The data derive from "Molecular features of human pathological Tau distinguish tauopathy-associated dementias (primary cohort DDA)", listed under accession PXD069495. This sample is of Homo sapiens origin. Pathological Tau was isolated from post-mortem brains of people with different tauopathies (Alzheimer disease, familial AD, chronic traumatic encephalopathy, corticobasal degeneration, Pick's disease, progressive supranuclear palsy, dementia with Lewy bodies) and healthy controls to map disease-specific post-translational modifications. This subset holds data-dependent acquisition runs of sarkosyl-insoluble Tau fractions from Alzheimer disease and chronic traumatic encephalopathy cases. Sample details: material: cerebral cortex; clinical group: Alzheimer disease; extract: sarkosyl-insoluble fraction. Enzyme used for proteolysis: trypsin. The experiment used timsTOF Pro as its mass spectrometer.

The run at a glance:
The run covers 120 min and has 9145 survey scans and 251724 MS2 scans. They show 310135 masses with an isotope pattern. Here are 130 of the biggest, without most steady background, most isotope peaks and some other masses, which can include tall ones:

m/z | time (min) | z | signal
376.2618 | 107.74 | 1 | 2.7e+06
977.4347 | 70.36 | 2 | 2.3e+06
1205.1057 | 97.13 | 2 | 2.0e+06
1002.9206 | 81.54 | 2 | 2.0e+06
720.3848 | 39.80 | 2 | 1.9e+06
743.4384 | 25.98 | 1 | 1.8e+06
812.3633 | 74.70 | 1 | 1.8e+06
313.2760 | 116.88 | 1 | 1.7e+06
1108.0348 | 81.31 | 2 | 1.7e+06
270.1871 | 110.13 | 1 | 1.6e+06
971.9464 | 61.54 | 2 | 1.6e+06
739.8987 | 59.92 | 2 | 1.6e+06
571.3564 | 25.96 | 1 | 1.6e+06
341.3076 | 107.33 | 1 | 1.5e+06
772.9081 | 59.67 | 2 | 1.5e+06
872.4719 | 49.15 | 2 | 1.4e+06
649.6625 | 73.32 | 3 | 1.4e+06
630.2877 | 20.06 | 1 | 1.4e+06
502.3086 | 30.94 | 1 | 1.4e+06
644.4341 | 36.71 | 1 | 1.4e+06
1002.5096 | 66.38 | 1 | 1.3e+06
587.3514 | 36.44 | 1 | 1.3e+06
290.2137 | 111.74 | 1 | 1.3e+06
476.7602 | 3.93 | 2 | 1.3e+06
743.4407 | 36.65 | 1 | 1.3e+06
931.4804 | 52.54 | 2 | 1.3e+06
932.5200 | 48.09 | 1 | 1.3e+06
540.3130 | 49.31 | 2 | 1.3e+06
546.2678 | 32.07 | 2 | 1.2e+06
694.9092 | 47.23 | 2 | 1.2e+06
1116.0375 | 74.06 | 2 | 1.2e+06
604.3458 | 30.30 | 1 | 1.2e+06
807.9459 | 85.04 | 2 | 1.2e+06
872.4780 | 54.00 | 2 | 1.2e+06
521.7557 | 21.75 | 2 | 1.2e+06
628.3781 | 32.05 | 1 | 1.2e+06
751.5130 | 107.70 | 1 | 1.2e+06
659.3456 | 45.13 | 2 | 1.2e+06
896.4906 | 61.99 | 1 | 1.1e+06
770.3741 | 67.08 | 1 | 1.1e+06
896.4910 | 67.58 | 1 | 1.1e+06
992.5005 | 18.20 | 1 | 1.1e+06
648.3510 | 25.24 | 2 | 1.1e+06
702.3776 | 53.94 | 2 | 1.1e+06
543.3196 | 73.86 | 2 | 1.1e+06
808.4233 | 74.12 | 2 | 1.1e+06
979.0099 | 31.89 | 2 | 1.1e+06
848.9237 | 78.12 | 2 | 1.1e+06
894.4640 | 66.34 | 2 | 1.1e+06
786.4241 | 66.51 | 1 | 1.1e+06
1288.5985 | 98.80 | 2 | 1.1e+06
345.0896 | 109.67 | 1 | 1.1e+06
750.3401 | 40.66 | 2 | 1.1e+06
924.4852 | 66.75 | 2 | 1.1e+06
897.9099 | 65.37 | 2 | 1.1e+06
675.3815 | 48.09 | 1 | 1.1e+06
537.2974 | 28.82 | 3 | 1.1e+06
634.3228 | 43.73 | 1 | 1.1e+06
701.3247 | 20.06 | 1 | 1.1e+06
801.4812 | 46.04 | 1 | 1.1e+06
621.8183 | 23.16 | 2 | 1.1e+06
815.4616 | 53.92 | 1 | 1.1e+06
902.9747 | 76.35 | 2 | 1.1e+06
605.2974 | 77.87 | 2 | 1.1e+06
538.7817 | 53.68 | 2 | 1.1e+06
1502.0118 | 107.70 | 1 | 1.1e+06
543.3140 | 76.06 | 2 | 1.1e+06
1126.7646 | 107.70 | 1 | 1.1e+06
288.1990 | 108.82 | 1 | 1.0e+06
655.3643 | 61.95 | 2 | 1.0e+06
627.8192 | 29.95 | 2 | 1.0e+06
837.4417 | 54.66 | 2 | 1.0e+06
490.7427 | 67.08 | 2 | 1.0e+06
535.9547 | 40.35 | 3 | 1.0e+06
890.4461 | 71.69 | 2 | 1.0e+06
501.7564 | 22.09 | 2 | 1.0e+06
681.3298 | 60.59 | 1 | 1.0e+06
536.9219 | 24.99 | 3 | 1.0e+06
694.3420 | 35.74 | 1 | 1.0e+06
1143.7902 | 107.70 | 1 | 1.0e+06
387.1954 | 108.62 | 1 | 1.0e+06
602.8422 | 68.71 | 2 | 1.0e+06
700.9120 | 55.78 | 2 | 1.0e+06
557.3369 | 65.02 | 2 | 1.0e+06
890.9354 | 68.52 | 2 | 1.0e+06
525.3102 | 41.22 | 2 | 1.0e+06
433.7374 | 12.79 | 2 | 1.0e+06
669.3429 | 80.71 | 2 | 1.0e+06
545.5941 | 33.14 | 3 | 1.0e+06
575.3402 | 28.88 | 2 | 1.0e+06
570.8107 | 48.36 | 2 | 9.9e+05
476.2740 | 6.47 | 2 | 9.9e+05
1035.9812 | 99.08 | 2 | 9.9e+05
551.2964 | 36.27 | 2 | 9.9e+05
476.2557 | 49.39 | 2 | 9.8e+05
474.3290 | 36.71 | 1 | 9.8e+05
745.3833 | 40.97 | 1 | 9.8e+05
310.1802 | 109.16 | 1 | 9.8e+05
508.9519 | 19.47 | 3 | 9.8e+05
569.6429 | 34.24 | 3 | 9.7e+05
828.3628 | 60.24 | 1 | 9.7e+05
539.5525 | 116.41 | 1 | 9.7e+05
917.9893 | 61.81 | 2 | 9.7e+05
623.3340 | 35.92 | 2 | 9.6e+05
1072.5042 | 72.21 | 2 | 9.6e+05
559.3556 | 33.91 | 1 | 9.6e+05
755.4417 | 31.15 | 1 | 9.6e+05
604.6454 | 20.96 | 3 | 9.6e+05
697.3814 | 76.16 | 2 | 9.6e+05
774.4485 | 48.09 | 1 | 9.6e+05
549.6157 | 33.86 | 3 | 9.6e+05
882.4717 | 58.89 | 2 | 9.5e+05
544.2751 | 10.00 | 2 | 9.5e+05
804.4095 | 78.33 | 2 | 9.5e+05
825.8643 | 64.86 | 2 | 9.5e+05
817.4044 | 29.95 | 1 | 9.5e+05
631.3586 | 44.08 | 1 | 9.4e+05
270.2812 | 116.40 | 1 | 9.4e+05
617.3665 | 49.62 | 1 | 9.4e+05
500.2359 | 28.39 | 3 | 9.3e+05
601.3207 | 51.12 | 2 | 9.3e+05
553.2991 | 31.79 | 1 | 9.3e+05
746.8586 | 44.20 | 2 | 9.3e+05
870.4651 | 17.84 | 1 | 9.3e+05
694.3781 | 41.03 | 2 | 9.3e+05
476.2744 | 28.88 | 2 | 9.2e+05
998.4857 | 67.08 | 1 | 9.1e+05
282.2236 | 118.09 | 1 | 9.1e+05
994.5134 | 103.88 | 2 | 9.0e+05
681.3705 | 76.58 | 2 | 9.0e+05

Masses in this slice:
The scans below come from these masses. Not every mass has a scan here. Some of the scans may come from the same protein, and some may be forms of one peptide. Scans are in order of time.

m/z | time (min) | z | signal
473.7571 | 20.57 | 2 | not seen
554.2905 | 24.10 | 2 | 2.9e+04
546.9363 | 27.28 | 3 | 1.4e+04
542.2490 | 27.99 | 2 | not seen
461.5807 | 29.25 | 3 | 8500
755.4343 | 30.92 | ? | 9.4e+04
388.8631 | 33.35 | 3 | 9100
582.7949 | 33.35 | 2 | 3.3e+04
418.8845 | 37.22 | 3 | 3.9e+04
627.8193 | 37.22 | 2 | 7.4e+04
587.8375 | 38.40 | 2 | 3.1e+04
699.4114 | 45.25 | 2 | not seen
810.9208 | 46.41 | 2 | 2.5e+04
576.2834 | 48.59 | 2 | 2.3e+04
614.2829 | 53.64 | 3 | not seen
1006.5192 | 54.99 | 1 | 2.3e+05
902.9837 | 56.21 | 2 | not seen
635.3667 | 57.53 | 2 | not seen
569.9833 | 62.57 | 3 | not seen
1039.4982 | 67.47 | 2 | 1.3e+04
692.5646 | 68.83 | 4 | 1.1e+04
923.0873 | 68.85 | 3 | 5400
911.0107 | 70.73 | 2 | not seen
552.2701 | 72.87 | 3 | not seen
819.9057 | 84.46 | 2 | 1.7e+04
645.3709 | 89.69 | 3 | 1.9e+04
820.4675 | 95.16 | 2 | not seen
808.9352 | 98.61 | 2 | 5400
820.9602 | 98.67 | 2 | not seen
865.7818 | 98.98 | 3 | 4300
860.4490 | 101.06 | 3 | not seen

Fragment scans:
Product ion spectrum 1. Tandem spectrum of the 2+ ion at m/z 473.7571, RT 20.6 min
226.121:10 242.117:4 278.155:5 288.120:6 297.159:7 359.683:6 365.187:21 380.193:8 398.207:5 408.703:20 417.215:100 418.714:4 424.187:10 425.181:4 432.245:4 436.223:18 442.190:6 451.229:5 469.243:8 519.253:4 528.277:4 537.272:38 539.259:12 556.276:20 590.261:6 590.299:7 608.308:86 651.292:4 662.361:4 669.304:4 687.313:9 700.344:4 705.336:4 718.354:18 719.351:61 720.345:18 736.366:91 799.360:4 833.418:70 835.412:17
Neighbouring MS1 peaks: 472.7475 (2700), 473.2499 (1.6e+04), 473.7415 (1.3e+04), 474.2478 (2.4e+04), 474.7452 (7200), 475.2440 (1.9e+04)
Proposed peptide: IPQATASMK (prob. 99%)
From: D-3-phosphoglycerate dehydrogenase (PHGDH, O43175)
Peak annotations: 226.121 (int. PQ), 278.155 (y2), 297.159 (int. PQA), 359.683 (y7-H2O 2+), 365.187 (y3), 398.207 (int. PQAT), 408.703 (y8-NH3 2+), 417.215 (y8 2+), 436.223 (y4), 469.243 (int. PQATA), 537.272 (y5), 556.276 (int. PQATAS), 590.299 (y6-H2O), 608.308 (y6), 718.354 (y7-H2O), 736.366 (y7), 833.418 (y8)

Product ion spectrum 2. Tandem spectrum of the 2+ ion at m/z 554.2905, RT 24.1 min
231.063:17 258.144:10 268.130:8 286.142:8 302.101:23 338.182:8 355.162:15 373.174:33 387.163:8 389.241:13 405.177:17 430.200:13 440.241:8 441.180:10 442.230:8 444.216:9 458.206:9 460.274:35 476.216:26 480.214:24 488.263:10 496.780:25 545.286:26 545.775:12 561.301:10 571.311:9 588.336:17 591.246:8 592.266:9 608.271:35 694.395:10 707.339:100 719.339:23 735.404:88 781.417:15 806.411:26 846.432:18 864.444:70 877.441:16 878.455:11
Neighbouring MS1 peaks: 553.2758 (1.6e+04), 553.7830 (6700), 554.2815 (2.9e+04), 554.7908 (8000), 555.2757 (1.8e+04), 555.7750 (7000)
Proposed peptide: DKEFQALEK (prob. 99%)
From: Nucleosome assembly protein 1-like 5 (NAP1L5, Q96NT1)
Peak annotations: 258.144 (y2-H2O), 355.162 (b3-H2O), 373.174 (b3), 389.241 (y3), 405.177 (int. EFQ), 442.230 (int. QALE), 460.274 (y4), 476.216 (int. EFQA), 488.263 (y8-NH3 2+), 496.780 (y8 2+), 545.286 (precursor-H2O 2+), 545.775 (precursor-NH3 2+), 571.311 (y5-NH3), 588.336 (y5), 719.339 (b6), 735.404 (y6), 846.432 (y7-H2O), 864.444 (y7)

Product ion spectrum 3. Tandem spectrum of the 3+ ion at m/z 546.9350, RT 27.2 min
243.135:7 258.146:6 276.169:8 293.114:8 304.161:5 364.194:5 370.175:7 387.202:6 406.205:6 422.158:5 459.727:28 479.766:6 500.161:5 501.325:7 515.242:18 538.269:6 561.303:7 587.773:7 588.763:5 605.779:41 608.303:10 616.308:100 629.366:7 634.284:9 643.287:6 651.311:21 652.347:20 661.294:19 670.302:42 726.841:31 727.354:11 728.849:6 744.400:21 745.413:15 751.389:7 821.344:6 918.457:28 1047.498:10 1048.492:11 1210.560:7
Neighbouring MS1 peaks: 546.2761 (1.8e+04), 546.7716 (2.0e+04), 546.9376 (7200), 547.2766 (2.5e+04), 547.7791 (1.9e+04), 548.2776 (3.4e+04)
Proposed peptide: SVIEYEC(+71.04)KPNETR (prob. 99%)
From: CB1 cannabinoid receptor-interacting protein 1 (CNRIP1, Q96F85)
Peak annotations: 243.135 (int. IE), 276.169 (y2), 293.114 (int. EY), 364.194 (y6-NH3 2+), 387.202 (y3-H2O), 422.158 (int. EYE), 459.727 (y7 2+), 515.242 (y8-H2O 2+), 605.779 (y9 2+), 616.308 (y5), 661.294 (y10-H2O 2+), 670.302 (y10 2+), 726.841 (y11 2+), 744.400 (y6), 918.457 (y7), 1047.498 (y8), 1210.560 (y9)

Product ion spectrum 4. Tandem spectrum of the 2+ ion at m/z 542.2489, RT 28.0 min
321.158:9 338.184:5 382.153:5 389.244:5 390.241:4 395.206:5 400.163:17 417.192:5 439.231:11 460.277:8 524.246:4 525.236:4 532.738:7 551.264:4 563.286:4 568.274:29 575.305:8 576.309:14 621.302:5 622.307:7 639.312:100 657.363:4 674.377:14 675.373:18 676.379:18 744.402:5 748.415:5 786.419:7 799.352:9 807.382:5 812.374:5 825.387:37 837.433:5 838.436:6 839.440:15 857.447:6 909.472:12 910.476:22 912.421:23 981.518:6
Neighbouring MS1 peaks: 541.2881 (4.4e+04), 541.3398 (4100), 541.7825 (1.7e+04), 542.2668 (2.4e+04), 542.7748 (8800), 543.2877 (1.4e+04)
Proposed peptide: GNSWAETYR (prob. 99%)
From: Aflatoxin B1 aldehyde reductase member 2 (AKR7A2, O43488)
Peak annotations: 321.158 (y2-NH3), 338.184 (y2), 439.231 (y3), 568.274 (y4), 621.302 (y5-H2O), 639.312 (y5), 807.382 (y6-H2O), 825.387 (y6), 912.421 (y7)

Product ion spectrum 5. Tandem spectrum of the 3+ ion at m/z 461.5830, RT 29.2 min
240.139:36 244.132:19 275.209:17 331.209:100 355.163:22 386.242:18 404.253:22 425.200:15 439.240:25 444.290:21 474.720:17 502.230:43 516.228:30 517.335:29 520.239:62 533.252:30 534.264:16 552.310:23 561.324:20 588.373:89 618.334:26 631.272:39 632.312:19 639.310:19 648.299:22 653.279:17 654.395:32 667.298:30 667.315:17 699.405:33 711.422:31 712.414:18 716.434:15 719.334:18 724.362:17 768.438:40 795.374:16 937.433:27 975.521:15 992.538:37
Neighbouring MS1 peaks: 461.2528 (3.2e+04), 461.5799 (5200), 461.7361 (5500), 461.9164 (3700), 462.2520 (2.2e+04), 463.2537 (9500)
Proposed peptide: FDKEFQALEKK (prob. 99%)
From: Nucleosome assembly protein 1-like 5 (NAP1L5, Q96NT1)
Peak annotations: 244.132 (int. DK), 275.209 (y2), 386.242 (y3-H2O), 404.253 (y3), 425.200 (b7-NH3 2+), 502.230 (b4-H2O), 517.335 (y4), 520.239 (b4), 552.310 (y9-NH3 2+), 588.373 (y5), 618.334 (y10 2+), 667.315 (b5), 699.405 (y6-NH3), 716.434 (y6), 795.374 (b6), 975.521 (y8-NH3), 992.538 (y8)

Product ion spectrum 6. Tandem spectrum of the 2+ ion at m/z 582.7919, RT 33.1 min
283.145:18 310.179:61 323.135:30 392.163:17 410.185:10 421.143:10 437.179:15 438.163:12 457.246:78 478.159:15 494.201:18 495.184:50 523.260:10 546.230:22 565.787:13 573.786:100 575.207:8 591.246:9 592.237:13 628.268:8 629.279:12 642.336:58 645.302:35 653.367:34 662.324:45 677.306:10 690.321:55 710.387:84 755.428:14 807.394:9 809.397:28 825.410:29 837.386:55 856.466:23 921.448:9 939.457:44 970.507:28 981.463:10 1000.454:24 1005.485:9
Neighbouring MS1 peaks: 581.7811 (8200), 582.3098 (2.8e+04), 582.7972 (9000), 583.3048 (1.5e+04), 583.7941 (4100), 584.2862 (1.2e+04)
Proposed peptide: QPNDGPVFYK (prob. 99%)
From: CB1 cannabinoid receptor-interacting protein 1 (CNRIP1, Q96F85)
Peak annotations: 310.179 (y2), 323.135 (b3-NH3), 437.179 (b4-H2O), 438.163 (b4-NH3), 457.246 (y3), 494.201 (b5-H2O), 495.184 (b5-NH3), 573.786 (precursor-H2O 2+), 591.246 (b6-H2O), 592.237 (b6-NH3), 653.367 (y5), 690.321 (b7-H2O), 710.387 (y6), 807.394 (y7-H2O), 825.410 (y7), 837.386 (b8-H2O), 921.448 (y8-H2O), 939.457 (y8), 1000.454 (b9-H2O)

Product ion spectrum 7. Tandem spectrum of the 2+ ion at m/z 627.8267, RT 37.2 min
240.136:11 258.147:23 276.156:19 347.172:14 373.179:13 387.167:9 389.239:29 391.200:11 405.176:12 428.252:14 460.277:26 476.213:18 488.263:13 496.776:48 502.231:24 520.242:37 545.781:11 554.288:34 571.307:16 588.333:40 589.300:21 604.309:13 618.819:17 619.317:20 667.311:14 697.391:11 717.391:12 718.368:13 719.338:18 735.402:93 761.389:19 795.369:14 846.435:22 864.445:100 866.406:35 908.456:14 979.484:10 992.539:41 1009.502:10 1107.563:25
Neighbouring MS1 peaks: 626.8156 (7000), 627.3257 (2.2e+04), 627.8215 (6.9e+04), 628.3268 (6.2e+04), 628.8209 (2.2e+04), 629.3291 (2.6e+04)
Compared with scan 5, the neutral mass is about 128.09 Da lighter. The peaks in common include scan 5's b4, b5 and b6. Moved by the same mass: scan 5's y3 to 276.156 (y2 here), y4 to 389.239 (y3 here), y5 to 460.277 (y4 here), y6 to 588.333 (y5 here), y8 to 864.445 (y7 here).
Proposed peptide: FDKEFQALEK (prob. 99%)
From: Nucleosome assembly protein 1-like 5 (NAP1L5, Q96NT1)
Peak annotations: 258.147 (y2-H2O), 276.156 (y2), 347.172 (int. FQA), 387.167 (int. EFQ-H2O), 389.239 (y3), 391.200 (b3), 405.176 (int. EFQ), 460.277 (y4), 476.213 (int. EFQA), 488.263 (y8-NH3 2+), 496.776 (y8 2+), 502.231 (b4-H2O), 520.242 (b4), 545.781 (y9-NH3 2+), 554.288 (y9 2+), 571.307 (y5-NH3), 588.333 (y5), 618.819 (precursor-H2O 2+), 619.317 (precursor-NH3 2+), 667.311 (b5), 717.391 (y6-H2O), 718.368 (y6-NH3), 735.402 (y6), 795.369 (b6), 846.435 (y7-H2O), 864.445 (y7), 866.406 (b7), 979.484 (b8), 992.539 (y8), 1107.563 (y9)

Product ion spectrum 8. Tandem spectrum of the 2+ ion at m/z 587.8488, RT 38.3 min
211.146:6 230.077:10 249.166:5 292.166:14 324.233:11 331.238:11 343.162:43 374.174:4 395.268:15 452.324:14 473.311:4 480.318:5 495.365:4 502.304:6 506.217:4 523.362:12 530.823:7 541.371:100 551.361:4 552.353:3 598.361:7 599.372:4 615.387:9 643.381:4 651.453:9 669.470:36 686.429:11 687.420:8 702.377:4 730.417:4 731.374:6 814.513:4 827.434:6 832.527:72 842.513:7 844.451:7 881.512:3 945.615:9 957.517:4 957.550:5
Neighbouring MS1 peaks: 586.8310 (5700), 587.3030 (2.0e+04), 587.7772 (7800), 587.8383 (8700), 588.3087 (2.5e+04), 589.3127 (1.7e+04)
Proposed peptide: NDIYKPLLAK (prob. 99%)
From: Nucleosome assembly protein 1-like 5 (NAP1L5, Q96NT1)
Peak annotations: 211.146 (int. PL), 230.077 (b2), 292.166 (int. YK), 331.238 (y3), 343.162 (b3), 395.268 (int. PLLA), 452.324 (int. KPLL), 473.311 (y8 2+), 502.304 (int. IYKP), 506.217 (b4), 530.823 (y9 2+), 541.371 (y5), 669.470 (y6), 731.374 (b6), 827.434 (b7-NH3), 832.527 (y7), 844.451 (b7), 945.615 (y8), 957.550 (b8)

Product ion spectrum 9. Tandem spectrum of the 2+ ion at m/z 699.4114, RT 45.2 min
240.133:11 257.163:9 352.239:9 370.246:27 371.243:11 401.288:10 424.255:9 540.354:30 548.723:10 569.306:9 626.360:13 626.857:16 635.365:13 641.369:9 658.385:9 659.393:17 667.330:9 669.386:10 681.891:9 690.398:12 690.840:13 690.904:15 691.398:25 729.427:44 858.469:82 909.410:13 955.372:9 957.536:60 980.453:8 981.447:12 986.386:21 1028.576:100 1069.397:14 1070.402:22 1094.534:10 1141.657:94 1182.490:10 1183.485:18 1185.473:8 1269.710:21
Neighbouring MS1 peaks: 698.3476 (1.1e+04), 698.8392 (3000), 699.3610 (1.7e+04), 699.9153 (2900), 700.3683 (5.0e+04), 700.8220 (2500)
Proposed peptide: KQIAVEAQEILR (prob. 99%)
From: Flotillin-2 (FLOT2, Q14254)
Peak annotations: 240.133 (b2-NH3), 257.163 (b2), 352.239 (b3-H2O), 370.246 (b3), 401.288 (y3), 424.255 (b4-NH3), 540.354 (b5), 626.360 (y11-H2O 2+), 626.857 (y11-NH3 2+), 635.365 (y11 2+), 641.369 (y5-NH3), 658.385 (y5), 669.386 (b6), 690.398 (precursor-H2O 2+), 690.904 (precursor-NH3 2+), 729.427 (y6), 858.469 (y7), 957.536 (y8), 1028.576 (y9), 1141.657 (y10), 1269.710 (y11)

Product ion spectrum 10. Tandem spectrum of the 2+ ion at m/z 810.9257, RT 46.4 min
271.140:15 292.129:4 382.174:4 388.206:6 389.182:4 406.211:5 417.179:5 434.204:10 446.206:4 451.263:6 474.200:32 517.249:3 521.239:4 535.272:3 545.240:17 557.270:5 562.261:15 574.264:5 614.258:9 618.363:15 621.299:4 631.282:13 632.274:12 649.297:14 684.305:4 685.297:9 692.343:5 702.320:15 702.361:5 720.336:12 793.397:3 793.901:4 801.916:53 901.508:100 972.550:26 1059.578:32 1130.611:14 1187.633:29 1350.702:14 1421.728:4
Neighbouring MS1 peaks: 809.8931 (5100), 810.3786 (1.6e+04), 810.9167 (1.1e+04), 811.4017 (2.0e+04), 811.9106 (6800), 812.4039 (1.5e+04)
Proposed peptide: QAAYGASAPSVTSAALR (prob. 99%)
From: Aflatoxin B1 aldehyde reductase member 2 (AKR7A2, O43488)
Peak annotations: 271.140 (b3), 292.129 (int. AYG), 406.211 (a4), 417.179 (b4-NH3), 434.204 (b4), 451.263 (y9 2+), 474.200 (b5-NH3), 545.240 (b6-NH3), 562.261 (b6), 618.363 (y6), 621.299 (a7), 631.282 (b7-H2O), 632.274 (b7-NH3), 649.297 (b7), 702.320 (b8-H2O), 702.361 (y15-H2O 2+), 720.336 (b8), 801.916 (precursor-H2O 2+), 901.508 (y9), 972.550 (y10), 1059.578 (y11), 1130.611 (y12), 1187.633 (y13), 1350.702 (y14), 1421.728 (y15)

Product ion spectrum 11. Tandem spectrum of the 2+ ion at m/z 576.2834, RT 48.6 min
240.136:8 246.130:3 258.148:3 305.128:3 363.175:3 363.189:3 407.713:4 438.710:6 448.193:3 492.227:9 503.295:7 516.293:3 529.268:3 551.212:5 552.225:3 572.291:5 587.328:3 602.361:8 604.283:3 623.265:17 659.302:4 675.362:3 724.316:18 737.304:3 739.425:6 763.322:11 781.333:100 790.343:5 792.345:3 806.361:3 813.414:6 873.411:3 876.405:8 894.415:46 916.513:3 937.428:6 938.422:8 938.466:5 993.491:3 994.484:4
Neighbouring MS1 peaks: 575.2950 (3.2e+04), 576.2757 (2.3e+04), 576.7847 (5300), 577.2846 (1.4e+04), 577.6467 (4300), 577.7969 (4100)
Proposed peptide: ASVLGTMEMGR (prob. 99%)
From: Aflatoxin B1 aldehyde reductase member 2 (AKR7A2, O43488)
Peak annotations: 240.136 (b3-H2O), 258.148 (b3), 363.175 (y3), 438.710 (y8-H2O 2+), 492.227 (y4), 623.265 (y5), 724.316 (y6), 763.322 (y7-H2O), 781.333 (y7), 876.405 (y8-H2O), 894.415 (y8), 993.491 (y9)

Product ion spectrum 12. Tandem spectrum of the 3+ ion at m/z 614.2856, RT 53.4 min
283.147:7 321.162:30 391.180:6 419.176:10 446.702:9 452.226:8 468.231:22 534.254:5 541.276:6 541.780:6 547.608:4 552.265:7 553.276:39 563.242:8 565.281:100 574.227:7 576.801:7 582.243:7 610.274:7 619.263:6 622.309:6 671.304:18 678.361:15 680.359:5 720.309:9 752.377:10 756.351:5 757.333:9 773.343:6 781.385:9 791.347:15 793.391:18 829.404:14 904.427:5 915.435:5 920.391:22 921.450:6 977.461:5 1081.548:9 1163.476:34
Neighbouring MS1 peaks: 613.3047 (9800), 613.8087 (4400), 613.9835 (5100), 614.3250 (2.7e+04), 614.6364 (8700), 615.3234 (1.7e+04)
Proposed peptide: YNFHGTAEQDLPFC(+71.04)K (prob. 99%)
From: Tyrosine-protein kinase CSK (CSK, P41240)
Peak annotations: 283.147 (y4 2+), 321.162 (y2), 419.176 (int. PFC(+71.04)), 452.226 (y7-H2O 2+), 468.231 (y3), 552.265 (y9-H2O 2+), 565.281 (y4), 582.243 (b10 2+), 619.263 (b5), 678.361 (y5), 720.309 (b6), 773.343 (b7-H2O), 791.347 (b7), 793.391 (y6), 904.427 (y7-NH3), 920.391 (b8), 921.450 (y7), 1163.476 (b10)

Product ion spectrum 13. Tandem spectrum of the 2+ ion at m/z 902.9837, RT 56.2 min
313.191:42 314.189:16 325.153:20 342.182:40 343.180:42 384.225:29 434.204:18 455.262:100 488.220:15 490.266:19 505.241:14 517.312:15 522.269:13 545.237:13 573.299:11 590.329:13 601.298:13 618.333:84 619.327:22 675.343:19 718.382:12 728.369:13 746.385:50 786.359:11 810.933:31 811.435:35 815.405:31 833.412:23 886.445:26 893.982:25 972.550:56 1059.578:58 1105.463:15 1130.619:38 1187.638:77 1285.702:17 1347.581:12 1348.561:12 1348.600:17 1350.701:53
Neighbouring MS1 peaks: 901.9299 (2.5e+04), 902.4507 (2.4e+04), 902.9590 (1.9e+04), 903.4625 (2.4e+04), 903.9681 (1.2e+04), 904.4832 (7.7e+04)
Against scan 10, the neutral mass is about 184.12 Da heavier. The peaks in common include that scan's y10, y11, y12, y13 and y14. Shifted by that mass: that scan's b3 to 455.262 (b5 here), b4 to 618.333 (b6 here), b6 to 746.385 (b8 here), b7 to 833.412 (b9 here).
Proposed peptide: ALQAAYGASAPSVTSAALR (prob. 99%)
From: Aflatoxin B1 aldehyde reductase member 2 (AKR7A2, O43488)
Peak annotations: 313.191 (b3), 384.225 (b4), 434.204 (int. QAAY), 455.262 (b5), 517.312 (y5), 590.329 (a6), 601.298 (b6-NH3), 618.333 (b6), 675.343 (b7), 728.369 (b8-H2O), 746.385 (b8), 810.933 (y17 2+), 811.435 (y17 2+ 13C), 815.405 (b9-H2O), 833.412 (b9), 886.445 (b10-H2O), 893.982 (precursor-H2O 2+), 972.550 (y10), 1059.578 (y11), 1130.619 (y12), 1187.638 (y13), 1350.701 (y14)

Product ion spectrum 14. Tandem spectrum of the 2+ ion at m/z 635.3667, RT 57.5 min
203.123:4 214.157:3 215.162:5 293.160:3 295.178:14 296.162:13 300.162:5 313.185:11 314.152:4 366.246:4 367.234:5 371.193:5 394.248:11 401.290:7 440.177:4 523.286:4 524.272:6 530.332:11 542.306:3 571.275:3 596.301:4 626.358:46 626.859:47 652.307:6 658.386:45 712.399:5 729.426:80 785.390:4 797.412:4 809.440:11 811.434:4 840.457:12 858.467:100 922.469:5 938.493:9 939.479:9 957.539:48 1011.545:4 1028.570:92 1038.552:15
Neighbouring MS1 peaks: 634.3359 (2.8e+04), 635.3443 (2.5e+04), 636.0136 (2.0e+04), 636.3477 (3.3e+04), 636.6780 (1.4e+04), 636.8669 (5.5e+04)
Compared with scan 9, the neutral mass is about 128.09 Da lighter. Recurring here: scan 9's y3, y5, y6, y7, y8 and y9.
Proposed peptide: QIAVEAQEILR (prob. 99%)
From: Flotillin-2 (FLOT2, Q14254)
Peak annotations: 214.157 (a2), 295.178 (b3-H2O), 296.162 (b3-NH3), 313.185 (b3), 371.193 (int. QEI), 394.248 (b4-H2O), 401.290 (y3), 523.286 (b5-H2O), 524.272 (b5-NH3), 530.332 (y4), 626.358 (precursor-H2O 2+), 626.859 (precursor-NH3 2+), 658.386 (y5), 712.399 (y6-NH3), 729.426 (y6), 840.457 (y7-H2O), 858.467 (y7), 957.539 (y8), 1011.545 (y9-NH3), 1028.570 (y9)

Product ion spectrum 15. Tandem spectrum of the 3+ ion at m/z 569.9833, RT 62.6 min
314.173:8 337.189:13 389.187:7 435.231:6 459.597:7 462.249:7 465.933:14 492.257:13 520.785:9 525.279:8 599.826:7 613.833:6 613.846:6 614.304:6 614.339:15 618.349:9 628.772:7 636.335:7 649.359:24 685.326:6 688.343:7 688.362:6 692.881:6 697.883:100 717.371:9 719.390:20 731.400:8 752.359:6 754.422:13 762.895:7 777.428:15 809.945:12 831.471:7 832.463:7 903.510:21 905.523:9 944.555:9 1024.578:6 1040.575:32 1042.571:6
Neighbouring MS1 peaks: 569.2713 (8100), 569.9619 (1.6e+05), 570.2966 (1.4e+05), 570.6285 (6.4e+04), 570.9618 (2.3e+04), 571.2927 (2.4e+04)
Proposed peptide: AELPASVHALTGVDLSK (prob. 99%)
From: Flotillin-2 (FLOT2, Q14254)
Peak annotations: 314.173 (b3), 462.249 (y4), 492.257 (int. PASVH), 520.785 (y10 2+), 613.846 (y12 2+), 618.349 (y6), 649.359 (y13 2+), 697.883 (y14 2+), 719.390 (y7), 754.422 (y15 2+), 809.945 (y16-H2O 2+), 832.463 (y8), 903.510 (y9), 1040.575 (y10)

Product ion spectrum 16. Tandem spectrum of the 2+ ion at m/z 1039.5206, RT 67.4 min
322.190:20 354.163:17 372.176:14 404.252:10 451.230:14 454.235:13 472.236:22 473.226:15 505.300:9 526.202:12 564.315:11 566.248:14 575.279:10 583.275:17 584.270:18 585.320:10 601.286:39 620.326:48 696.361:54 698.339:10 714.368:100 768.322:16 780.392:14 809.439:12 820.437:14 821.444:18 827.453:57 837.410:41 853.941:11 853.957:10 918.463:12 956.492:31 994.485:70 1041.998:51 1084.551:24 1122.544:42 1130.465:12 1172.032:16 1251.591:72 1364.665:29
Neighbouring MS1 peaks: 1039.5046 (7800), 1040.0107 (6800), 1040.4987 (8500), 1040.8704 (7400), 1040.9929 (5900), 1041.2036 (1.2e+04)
Proposed peptide: ELETQLLEQC(+71.04)TVDTSVAK (prob. 99%)
From: Actin-related protein 10 (ACTR10, Q9NZ32)
Peak annotations: 354.163 (b3-H2O), 372.176 (b3), 404.252 (y4), 473.226 (b4), 505.300 (y5), 583.275 (b5-H2O), 601.286 (b5), 620.326 (y6), 696.361 (b6-H2O), 714.368 (b6), 809.439 (b7-H2O), 820.437 (y8), 827.453 (b7), 853.941 (y15 2+), 918.463 (y16 2+), 956.492 (b8), 994.485 (y9), 1084.551 (b9), 1122.544 (y10), 1251.591 (y11), 1364.665 (y12)

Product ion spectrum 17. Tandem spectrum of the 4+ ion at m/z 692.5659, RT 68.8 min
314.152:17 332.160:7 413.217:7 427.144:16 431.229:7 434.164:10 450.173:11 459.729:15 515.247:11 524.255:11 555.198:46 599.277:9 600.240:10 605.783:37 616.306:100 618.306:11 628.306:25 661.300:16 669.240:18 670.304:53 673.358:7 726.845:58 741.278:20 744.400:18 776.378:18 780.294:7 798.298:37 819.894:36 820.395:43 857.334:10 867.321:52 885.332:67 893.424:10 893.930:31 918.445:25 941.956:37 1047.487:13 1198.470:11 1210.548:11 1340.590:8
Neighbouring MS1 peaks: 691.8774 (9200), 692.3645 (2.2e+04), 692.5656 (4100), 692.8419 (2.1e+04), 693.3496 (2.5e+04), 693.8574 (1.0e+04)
Against scan 3, the neutral mass is about 1128.45 Da heavier. Shared peaks include that scan's y6, y7, y7 2+, y8, y9, y9 2+, y10 2+ and y11 2+.
Proposed peptide: DHC(+71.04)QWGSPFSVIEYEC(+71.04)KPNETR (prob. 99%)
From: CB1 cannabinoid receptor-interacting protein 1 (CNRIP1, Q96F85)
Peak annotations: 314.152 (int. SPF-H2O), 332.160 (int. SPF), 427.144 (b3), 431.229 (int. PFSV), 434.164 (b7-H2O 2+), 459.729 (y7 2+), 515.247 (y8-H2O 2+), 524.255 (y8 2+), 555.198 (b4), 599.277 (y5-NH3), 600.240 (b10-NH3 2+), 605.783 (y9 2+), 616.306 (y5), 628.306 (y15 3+), 661.300 (y10-H2O 2+), 670.304 (y10 2+), 673.358 (int. PFSVIE), 726.845 (y11 2+), 741.278 (b5), 744.400 (y6), 776.378 (y12 2+), 780.294 (b6-H2O), 798.298 (b6), 819.894 (y13 2+), 820.395 (y13 2+ 13C), 857.334 (a7), 867.321 (b7-H2O), 885.332 (b7), 893.424 (y14 2+), 918.445 (y7), 941.956 (y15 2+), 1047.487 (y8), 1198.470 (b10-H2O), 1210.548 (y9)

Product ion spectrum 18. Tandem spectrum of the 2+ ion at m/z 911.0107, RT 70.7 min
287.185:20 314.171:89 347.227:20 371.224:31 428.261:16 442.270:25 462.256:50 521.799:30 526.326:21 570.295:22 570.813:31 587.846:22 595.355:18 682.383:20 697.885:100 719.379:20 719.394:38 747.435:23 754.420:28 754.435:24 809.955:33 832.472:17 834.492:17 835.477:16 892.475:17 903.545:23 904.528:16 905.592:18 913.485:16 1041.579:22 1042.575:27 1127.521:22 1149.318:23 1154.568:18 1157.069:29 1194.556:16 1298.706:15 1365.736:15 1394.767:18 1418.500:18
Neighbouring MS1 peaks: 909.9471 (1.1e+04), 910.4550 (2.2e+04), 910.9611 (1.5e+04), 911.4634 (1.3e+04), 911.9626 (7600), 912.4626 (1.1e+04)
Against scan 15, this peptide measures about 113.08 Da heavier. Shared peaks include that scan's y4, y7, y8, y14 2+ and y15 2+.
Proposed peptide: LAELPASVHALTGVDLSK (prob. 85%)
From: Flotillin-2 (FLOT2, Q14254)
Peak annotations: 314.171 (b3), 347.227 (y3), 462.256 (y4), 595.355 (b6), 682.383 (b7), 697.885 (y14 2+), 719.394 (y7), 754.435 (y15 2+), 809.955 (y16-H2O 2+), 832.472 (y8), 1394.767 (y14)

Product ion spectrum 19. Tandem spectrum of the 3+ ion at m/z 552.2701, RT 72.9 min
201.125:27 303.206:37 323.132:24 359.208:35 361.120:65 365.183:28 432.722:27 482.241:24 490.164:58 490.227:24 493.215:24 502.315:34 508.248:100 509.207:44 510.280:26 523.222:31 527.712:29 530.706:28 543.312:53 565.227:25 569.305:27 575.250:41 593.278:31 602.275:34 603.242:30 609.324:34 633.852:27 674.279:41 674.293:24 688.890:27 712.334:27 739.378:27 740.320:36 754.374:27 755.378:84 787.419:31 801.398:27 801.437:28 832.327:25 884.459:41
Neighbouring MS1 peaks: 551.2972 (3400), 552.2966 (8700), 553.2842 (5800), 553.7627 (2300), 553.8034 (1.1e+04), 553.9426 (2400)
Proposed peptide: C(+71.04)GEEIAVQFVDM(+15.99)VK (prob. 90%)
From: D-3-phosphoglycerate dehydrogenase (PHGDH, O43175)
Peak annotations: 361.120 (b3), 432.722 (y7-H2O 2+), 490.164 (b4), 490.227 (y4-H2O), 508.248 (y4), 509.207 (int. FVDM(+15.99)), 543.312 (y5-CH4SO), 575.250 (a5), 603.242 (b5), 674.279 (b6), 754.374 (y6)

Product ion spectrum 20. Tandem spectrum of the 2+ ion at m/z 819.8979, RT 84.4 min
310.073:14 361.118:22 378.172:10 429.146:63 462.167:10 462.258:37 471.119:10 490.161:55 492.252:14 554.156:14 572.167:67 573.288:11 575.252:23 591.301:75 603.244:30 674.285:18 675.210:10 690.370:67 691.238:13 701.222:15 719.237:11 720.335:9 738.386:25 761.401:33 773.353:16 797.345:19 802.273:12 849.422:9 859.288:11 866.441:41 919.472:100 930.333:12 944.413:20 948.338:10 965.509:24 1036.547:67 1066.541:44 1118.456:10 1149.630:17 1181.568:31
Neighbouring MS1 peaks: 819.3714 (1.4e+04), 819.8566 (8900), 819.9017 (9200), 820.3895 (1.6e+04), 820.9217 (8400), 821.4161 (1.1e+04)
Relative to scan 19, this peptide measures about 16.01 Da lighter. Shared peaks include scan 19's b3, b4, b5 and b6. Moved by the same mass: that scan's y4 to 492.252.
Proposed peptide: C(+71.04)GEEIAVQFVDMVK (prob. 99%)
From: D-3-phosphoglycerate dehydrogenase (PHGDH, O43175)
Peak annotations: 361.118 (b3), 462.167 (a4), 490.161 (b4), 492.252 (y4), 575.252 (a5), 603.244 (b5), 674.285 (b6), 738.386 (y6), 773.353 (b7), 849.422 (y7-NH3), 866.441 (y7), 965.509 (y8), 1036.547 (y9), 1149.630 (y10)

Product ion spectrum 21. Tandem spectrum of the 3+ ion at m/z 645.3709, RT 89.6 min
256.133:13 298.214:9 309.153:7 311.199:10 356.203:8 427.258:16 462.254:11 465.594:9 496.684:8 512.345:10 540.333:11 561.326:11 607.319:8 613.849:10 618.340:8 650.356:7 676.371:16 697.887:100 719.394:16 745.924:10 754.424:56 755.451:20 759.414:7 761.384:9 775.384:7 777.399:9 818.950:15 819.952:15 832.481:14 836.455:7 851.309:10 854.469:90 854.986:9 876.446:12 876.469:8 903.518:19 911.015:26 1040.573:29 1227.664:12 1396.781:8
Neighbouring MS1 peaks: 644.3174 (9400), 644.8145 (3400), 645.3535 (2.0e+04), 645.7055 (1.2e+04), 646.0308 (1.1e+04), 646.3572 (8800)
Compared with scan 18, this peptide measures about 113.08 Da heavier. Shared peaks include that scan's y4, y7, y8, y14 2+ and y15 2+. Moved by the same mass: that scan's b3 to 427.258 (b4 here).
Proposed peptide: LLAELPASVHALTGVDLSK (prob. 99%)
From: Flotillin-2 (FLOT2, Q14254)
Peak annotations: 298.214 (b3), 427.258 (b4), 462.254 (y4), 512.345 (a5), 540.333 (b5), 561.326 (y5), 613.849 (y12 2+), 618.340 (y6), 697.887 (y14 2+), 719.394 (y7), 745.924 (y15-NH3 2+), 754.424 (y15 2+), 818.950 (y16 2+), 832.481 (y8), 854.469 (y17 2+), 903.518 (y9), 911.015 (y18 2+), 1040.573 (y10)

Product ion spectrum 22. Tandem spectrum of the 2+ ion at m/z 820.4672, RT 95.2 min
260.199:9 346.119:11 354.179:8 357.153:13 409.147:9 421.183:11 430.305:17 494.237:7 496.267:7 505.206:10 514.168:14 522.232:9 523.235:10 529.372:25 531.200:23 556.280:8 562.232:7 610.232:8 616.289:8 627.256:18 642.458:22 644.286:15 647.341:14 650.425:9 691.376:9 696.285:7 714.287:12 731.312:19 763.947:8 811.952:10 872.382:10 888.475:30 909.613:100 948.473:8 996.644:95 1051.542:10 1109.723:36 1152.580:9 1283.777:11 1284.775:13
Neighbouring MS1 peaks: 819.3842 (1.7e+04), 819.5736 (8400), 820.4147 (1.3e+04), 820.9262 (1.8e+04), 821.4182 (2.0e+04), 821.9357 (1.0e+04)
Proposed peptide: NAGNC(+71.04)LSPAVIVGLLK (prob. 99%)
From: D-3-phosphoglycerate dehydrogenase (PHGDH, O43175)
Peak annotations: 260.199 (y2), 346.119 (int. GNC(+71.04)), 357.153 (b4), 430.305 (y4), 514.168 (b5-NH3), 529.372 (y5), 531.200 (b5), 616.289 (a6), 627.256 (b6-NH3), 642.458 (y6), 644.286 (b6), 714.287 (b7-NH3), 731.312 (b7), 811.952 (precursor-NH3 2+), 909.613 (y9), 996.644 (y10), 1109.723 (y11), 1283.777 (y12), 1284.775 (y12 13C)

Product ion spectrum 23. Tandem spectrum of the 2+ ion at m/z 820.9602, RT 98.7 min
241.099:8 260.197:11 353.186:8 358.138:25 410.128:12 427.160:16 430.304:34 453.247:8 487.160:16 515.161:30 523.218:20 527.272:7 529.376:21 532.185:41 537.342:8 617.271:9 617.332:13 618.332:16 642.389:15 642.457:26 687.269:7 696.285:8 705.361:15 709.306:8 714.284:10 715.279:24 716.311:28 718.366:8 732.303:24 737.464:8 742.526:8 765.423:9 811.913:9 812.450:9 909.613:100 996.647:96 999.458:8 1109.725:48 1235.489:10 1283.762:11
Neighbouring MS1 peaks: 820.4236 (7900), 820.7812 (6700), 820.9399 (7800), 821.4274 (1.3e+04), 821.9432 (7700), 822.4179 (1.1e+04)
Compared with scan 22, the neutral mass is about 0.99 Da heavier. Recurring here: that scan's y2, y4, y5, y6, y9, y10, y11 and y12. Shifted by that mass: that scan's b4 to 358.138, b5 to 532.185, b7 to 732.303.
Proposed peptide: N(+0.98)AGNC(+71.04)LSPAVIVGLLK (prob. 70%); else NAGN(+0.98)C(+71.04)LSPAVIVGLLK (prob. 25%)
These differ only in where the modification sits.
From: D-3-phosphoglycerate dehydrogenase (PHGDH, O43175)
Peak annotations, assuming the first: 260.197 (y2), 358.138 (b4), 430.304 (y4), 515.161 (b5-NH3), 529.376 (y5), 532.185 (b5), 537.342 (int. PAVIVG), 642.389 (y12 2+), 642.457 (y6), 714.284 (b7-H2O), 715.279 (b7-NH3), 732.303 (b7), 812.450 (precursor-NH3 2+), 909.613 (y9), 996.647 (y10), 999.458 (b10), 1109.725 (y11), 1283.762 (y12)

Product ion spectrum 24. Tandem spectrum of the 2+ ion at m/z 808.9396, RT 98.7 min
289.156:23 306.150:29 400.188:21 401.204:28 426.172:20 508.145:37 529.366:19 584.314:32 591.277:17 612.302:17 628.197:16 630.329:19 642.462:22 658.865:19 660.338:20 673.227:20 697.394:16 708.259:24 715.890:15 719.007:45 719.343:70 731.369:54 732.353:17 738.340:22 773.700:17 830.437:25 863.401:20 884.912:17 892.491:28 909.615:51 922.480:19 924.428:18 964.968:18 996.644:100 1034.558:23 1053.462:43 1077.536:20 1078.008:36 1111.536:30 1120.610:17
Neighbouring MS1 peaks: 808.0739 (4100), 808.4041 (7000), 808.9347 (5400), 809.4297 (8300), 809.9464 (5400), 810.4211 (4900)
Proposed peptide: NAGNC(+47.98)LSPAVIVGLLK (prob. 35%)
From: D-3-phosphoglycerate dehydrogenase (PHGDH, O43175), if the peptide is right
Peak annotations: 508.145 (b5), 529.366 (y5), 642.462 (y6), 708.259 (b7), 909.615 (y9), 996.644 (y10)

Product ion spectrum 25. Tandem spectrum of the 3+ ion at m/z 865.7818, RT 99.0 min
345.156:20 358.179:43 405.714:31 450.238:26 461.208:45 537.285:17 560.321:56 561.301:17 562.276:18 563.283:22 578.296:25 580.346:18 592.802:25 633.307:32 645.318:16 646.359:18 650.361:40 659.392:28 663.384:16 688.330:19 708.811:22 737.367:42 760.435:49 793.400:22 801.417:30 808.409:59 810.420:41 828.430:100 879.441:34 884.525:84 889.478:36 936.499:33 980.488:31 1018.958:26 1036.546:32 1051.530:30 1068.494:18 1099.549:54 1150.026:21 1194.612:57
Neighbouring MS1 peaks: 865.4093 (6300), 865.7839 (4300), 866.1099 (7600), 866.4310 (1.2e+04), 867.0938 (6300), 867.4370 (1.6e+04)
Proposed peptide: QPIQITM(+15.99)PFTDIGTFETVWQVK (prob. 90%)
From: CB1 cannabinoid receptor-interacting protein 1 (CNRIP1, Q96F85)
Peak annotations: 450.238 (b4-NH3), 560.321 (y4), 580.346 (b5), 659.392 (y5), 663.384 (b6-H2O), 760.435 (y6), 810.420 (b7-H2O), 828.430 (b7), 889.478 (y7), 1036.546 (y8), 1194.612 (y10)

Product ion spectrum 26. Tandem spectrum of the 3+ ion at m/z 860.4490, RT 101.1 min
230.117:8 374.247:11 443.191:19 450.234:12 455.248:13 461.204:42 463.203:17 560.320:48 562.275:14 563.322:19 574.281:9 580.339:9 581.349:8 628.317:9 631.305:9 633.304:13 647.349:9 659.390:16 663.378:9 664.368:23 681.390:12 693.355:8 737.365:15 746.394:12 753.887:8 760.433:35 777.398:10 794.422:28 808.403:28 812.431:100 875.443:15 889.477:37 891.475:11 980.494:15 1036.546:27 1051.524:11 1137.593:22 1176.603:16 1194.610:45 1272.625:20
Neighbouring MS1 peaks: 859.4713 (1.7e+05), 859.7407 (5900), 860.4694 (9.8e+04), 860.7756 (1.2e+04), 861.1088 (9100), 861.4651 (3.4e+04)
Compared with scan 25, this peptide measures about 16.00 Da lighter. Shared peaks include scan 25's b5, y4, y5, y6, y7, y8 and y10. Moved by the same mass: that scan's b7 to 812.431.
Proposed peptide: QPIQITMPFTDIGTFETVWQVK (prob. 99%)
From: CB1 cannabinoid receptor-interacting protein 1 (CNRIP1, Q96F85)
Peak annotations: 450.234 (b4-NH3), 461.204 (int. PFTD), 560.320 (y4), 563.322 (b5-NH3), 580.339 (b5), 631.305 (int. PFTDIG), 659.390 (y5), 663.378 (b6-H2O), 664.368 (b6-NH3), 681.390 (b6), 753.887 (y13-NH3 2+), 760.433 (y6), 794.422 (b7-H2O), 812.431 (b7), 875.443 (y15-H2O 2+), 889.477 (y7), 891.475 (b8-H2O), 1036.546 (y8), 1137.593 (y9), 1176.603 (y10-H2O), 1194.610 (y10), 1272.625 (b11)

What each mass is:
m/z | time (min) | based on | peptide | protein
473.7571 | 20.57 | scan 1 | IPQATASMK | PHGDH
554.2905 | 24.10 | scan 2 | DKEFQALEK | NAP1L5
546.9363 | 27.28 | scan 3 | SVIEYEC(+71.04)KPNETR | CNRIP1
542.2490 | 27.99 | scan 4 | GNSWAETYR | AKR7A2
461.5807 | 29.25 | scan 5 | FDKEFQALEKK | NAP1L5
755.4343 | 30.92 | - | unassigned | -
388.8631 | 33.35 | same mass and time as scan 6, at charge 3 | QPNDGPVFYK | CNRIP1
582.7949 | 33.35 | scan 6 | QPNDGPVFYK | CNRIP1
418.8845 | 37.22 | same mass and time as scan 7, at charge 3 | FDKEFQALEK | NAP1L5
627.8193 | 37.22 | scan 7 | FDKEFQALEK | NAP1L5
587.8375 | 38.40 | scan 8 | NDIYKPLLAK | NAP1L5
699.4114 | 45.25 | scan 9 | KQIAVEAQEILR | FLOT2
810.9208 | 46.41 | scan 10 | QAAYGASAPSVTSAALR | AKR7A2
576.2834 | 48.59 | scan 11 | ASVLGTMEMGR | AKR7A2
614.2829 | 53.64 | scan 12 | YNFHGTAEQDLPFC(+71.04)K | CSK
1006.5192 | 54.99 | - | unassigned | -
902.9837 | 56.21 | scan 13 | ALQAAYGASAPSVTSAALR | AKR7A2
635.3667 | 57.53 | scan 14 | QIAVEAQEILR | FLOT2
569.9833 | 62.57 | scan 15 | AELPASVHALTGVDLSK | FLOT2
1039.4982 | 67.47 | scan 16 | ELETQLLEQC(+71.04)TVDTSVAK | ACTR10
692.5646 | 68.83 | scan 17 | DHC(+71.04)QWGSPFSVIEYEC(+71.04)KPNETR | CNRIP1
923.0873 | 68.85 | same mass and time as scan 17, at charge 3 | DHC(+71.04)QWGSPFSVIEYEC(+71.04)KPNETR | CNRIP1
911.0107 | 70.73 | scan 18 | LAELPASVHALTGVDLSK | FLOT2
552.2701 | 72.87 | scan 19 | C(+71.04)GEEIAVQFVDM(+15.99)VK | PHGDH
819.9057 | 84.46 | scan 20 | C(+71.04)GEEIAVQFVDMVK | PHGDH
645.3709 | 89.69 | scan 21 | LLAELPASVHALTGVDLSK | FLOT2
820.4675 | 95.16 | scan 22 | NAGNC(+71.04)LSPAVIVGLLK | PHGDH
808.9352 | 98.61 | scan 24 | NAGNC(+47.98)LSPAVIVGLLK (only a guess) | PHGDH, if the peptide is right
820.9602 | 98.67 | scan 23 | N(+0.98)AGNC(+71.04)LSPAVIVGLLK (site uncertain) | PHGDH
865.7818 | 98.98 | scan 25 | QPIQITM(+15.99)PFTDIGTFETVWQVK | CNRIP1
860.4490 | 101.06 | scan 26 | QPIQITMPFTDIGTFETVWQVK | CNRIP1

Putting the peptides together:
- Scans 1, 19, 20, 22 and 23: 3 peptides of D-3-phosphoglycerate dehydrogenase (PHGDH, O43175). These scans cover residues 121-129, 295-308 and 365-380 of its 533 residues. Scan 24 may belong here too.
- Scans 2, 5, 7 and 8: 4 peptides of Nucleosome assembly protein 1-like 5 (NAP1L5, Q96NT1). These scans cover residues 98-108 and 110-119 of its 182 residues.
- Scans 3, 6, 17, 25 and 26: 4 peptides of CB1 cannabinoid receptor-interacting protein 1 (CNRIP1, Q96F85). These scans cover residues 17-26, 103-124 and 132-153 of its 164 residues.
- Scans 4, 10, 11 and 13: 4 peptides of Aflatoxin B1 aldehyde reductase member 2 (AKR7A2, O43488). These scans cover residues 39-49, 253-261 and 279-297 of its 359 residues.
- Scans 9, 14, 15, 18 and 21: 5 peptides of Flotillin-2 (FLOT2, Q14254). These scans cover residues 266-277 and 398-416 of its 428 residues.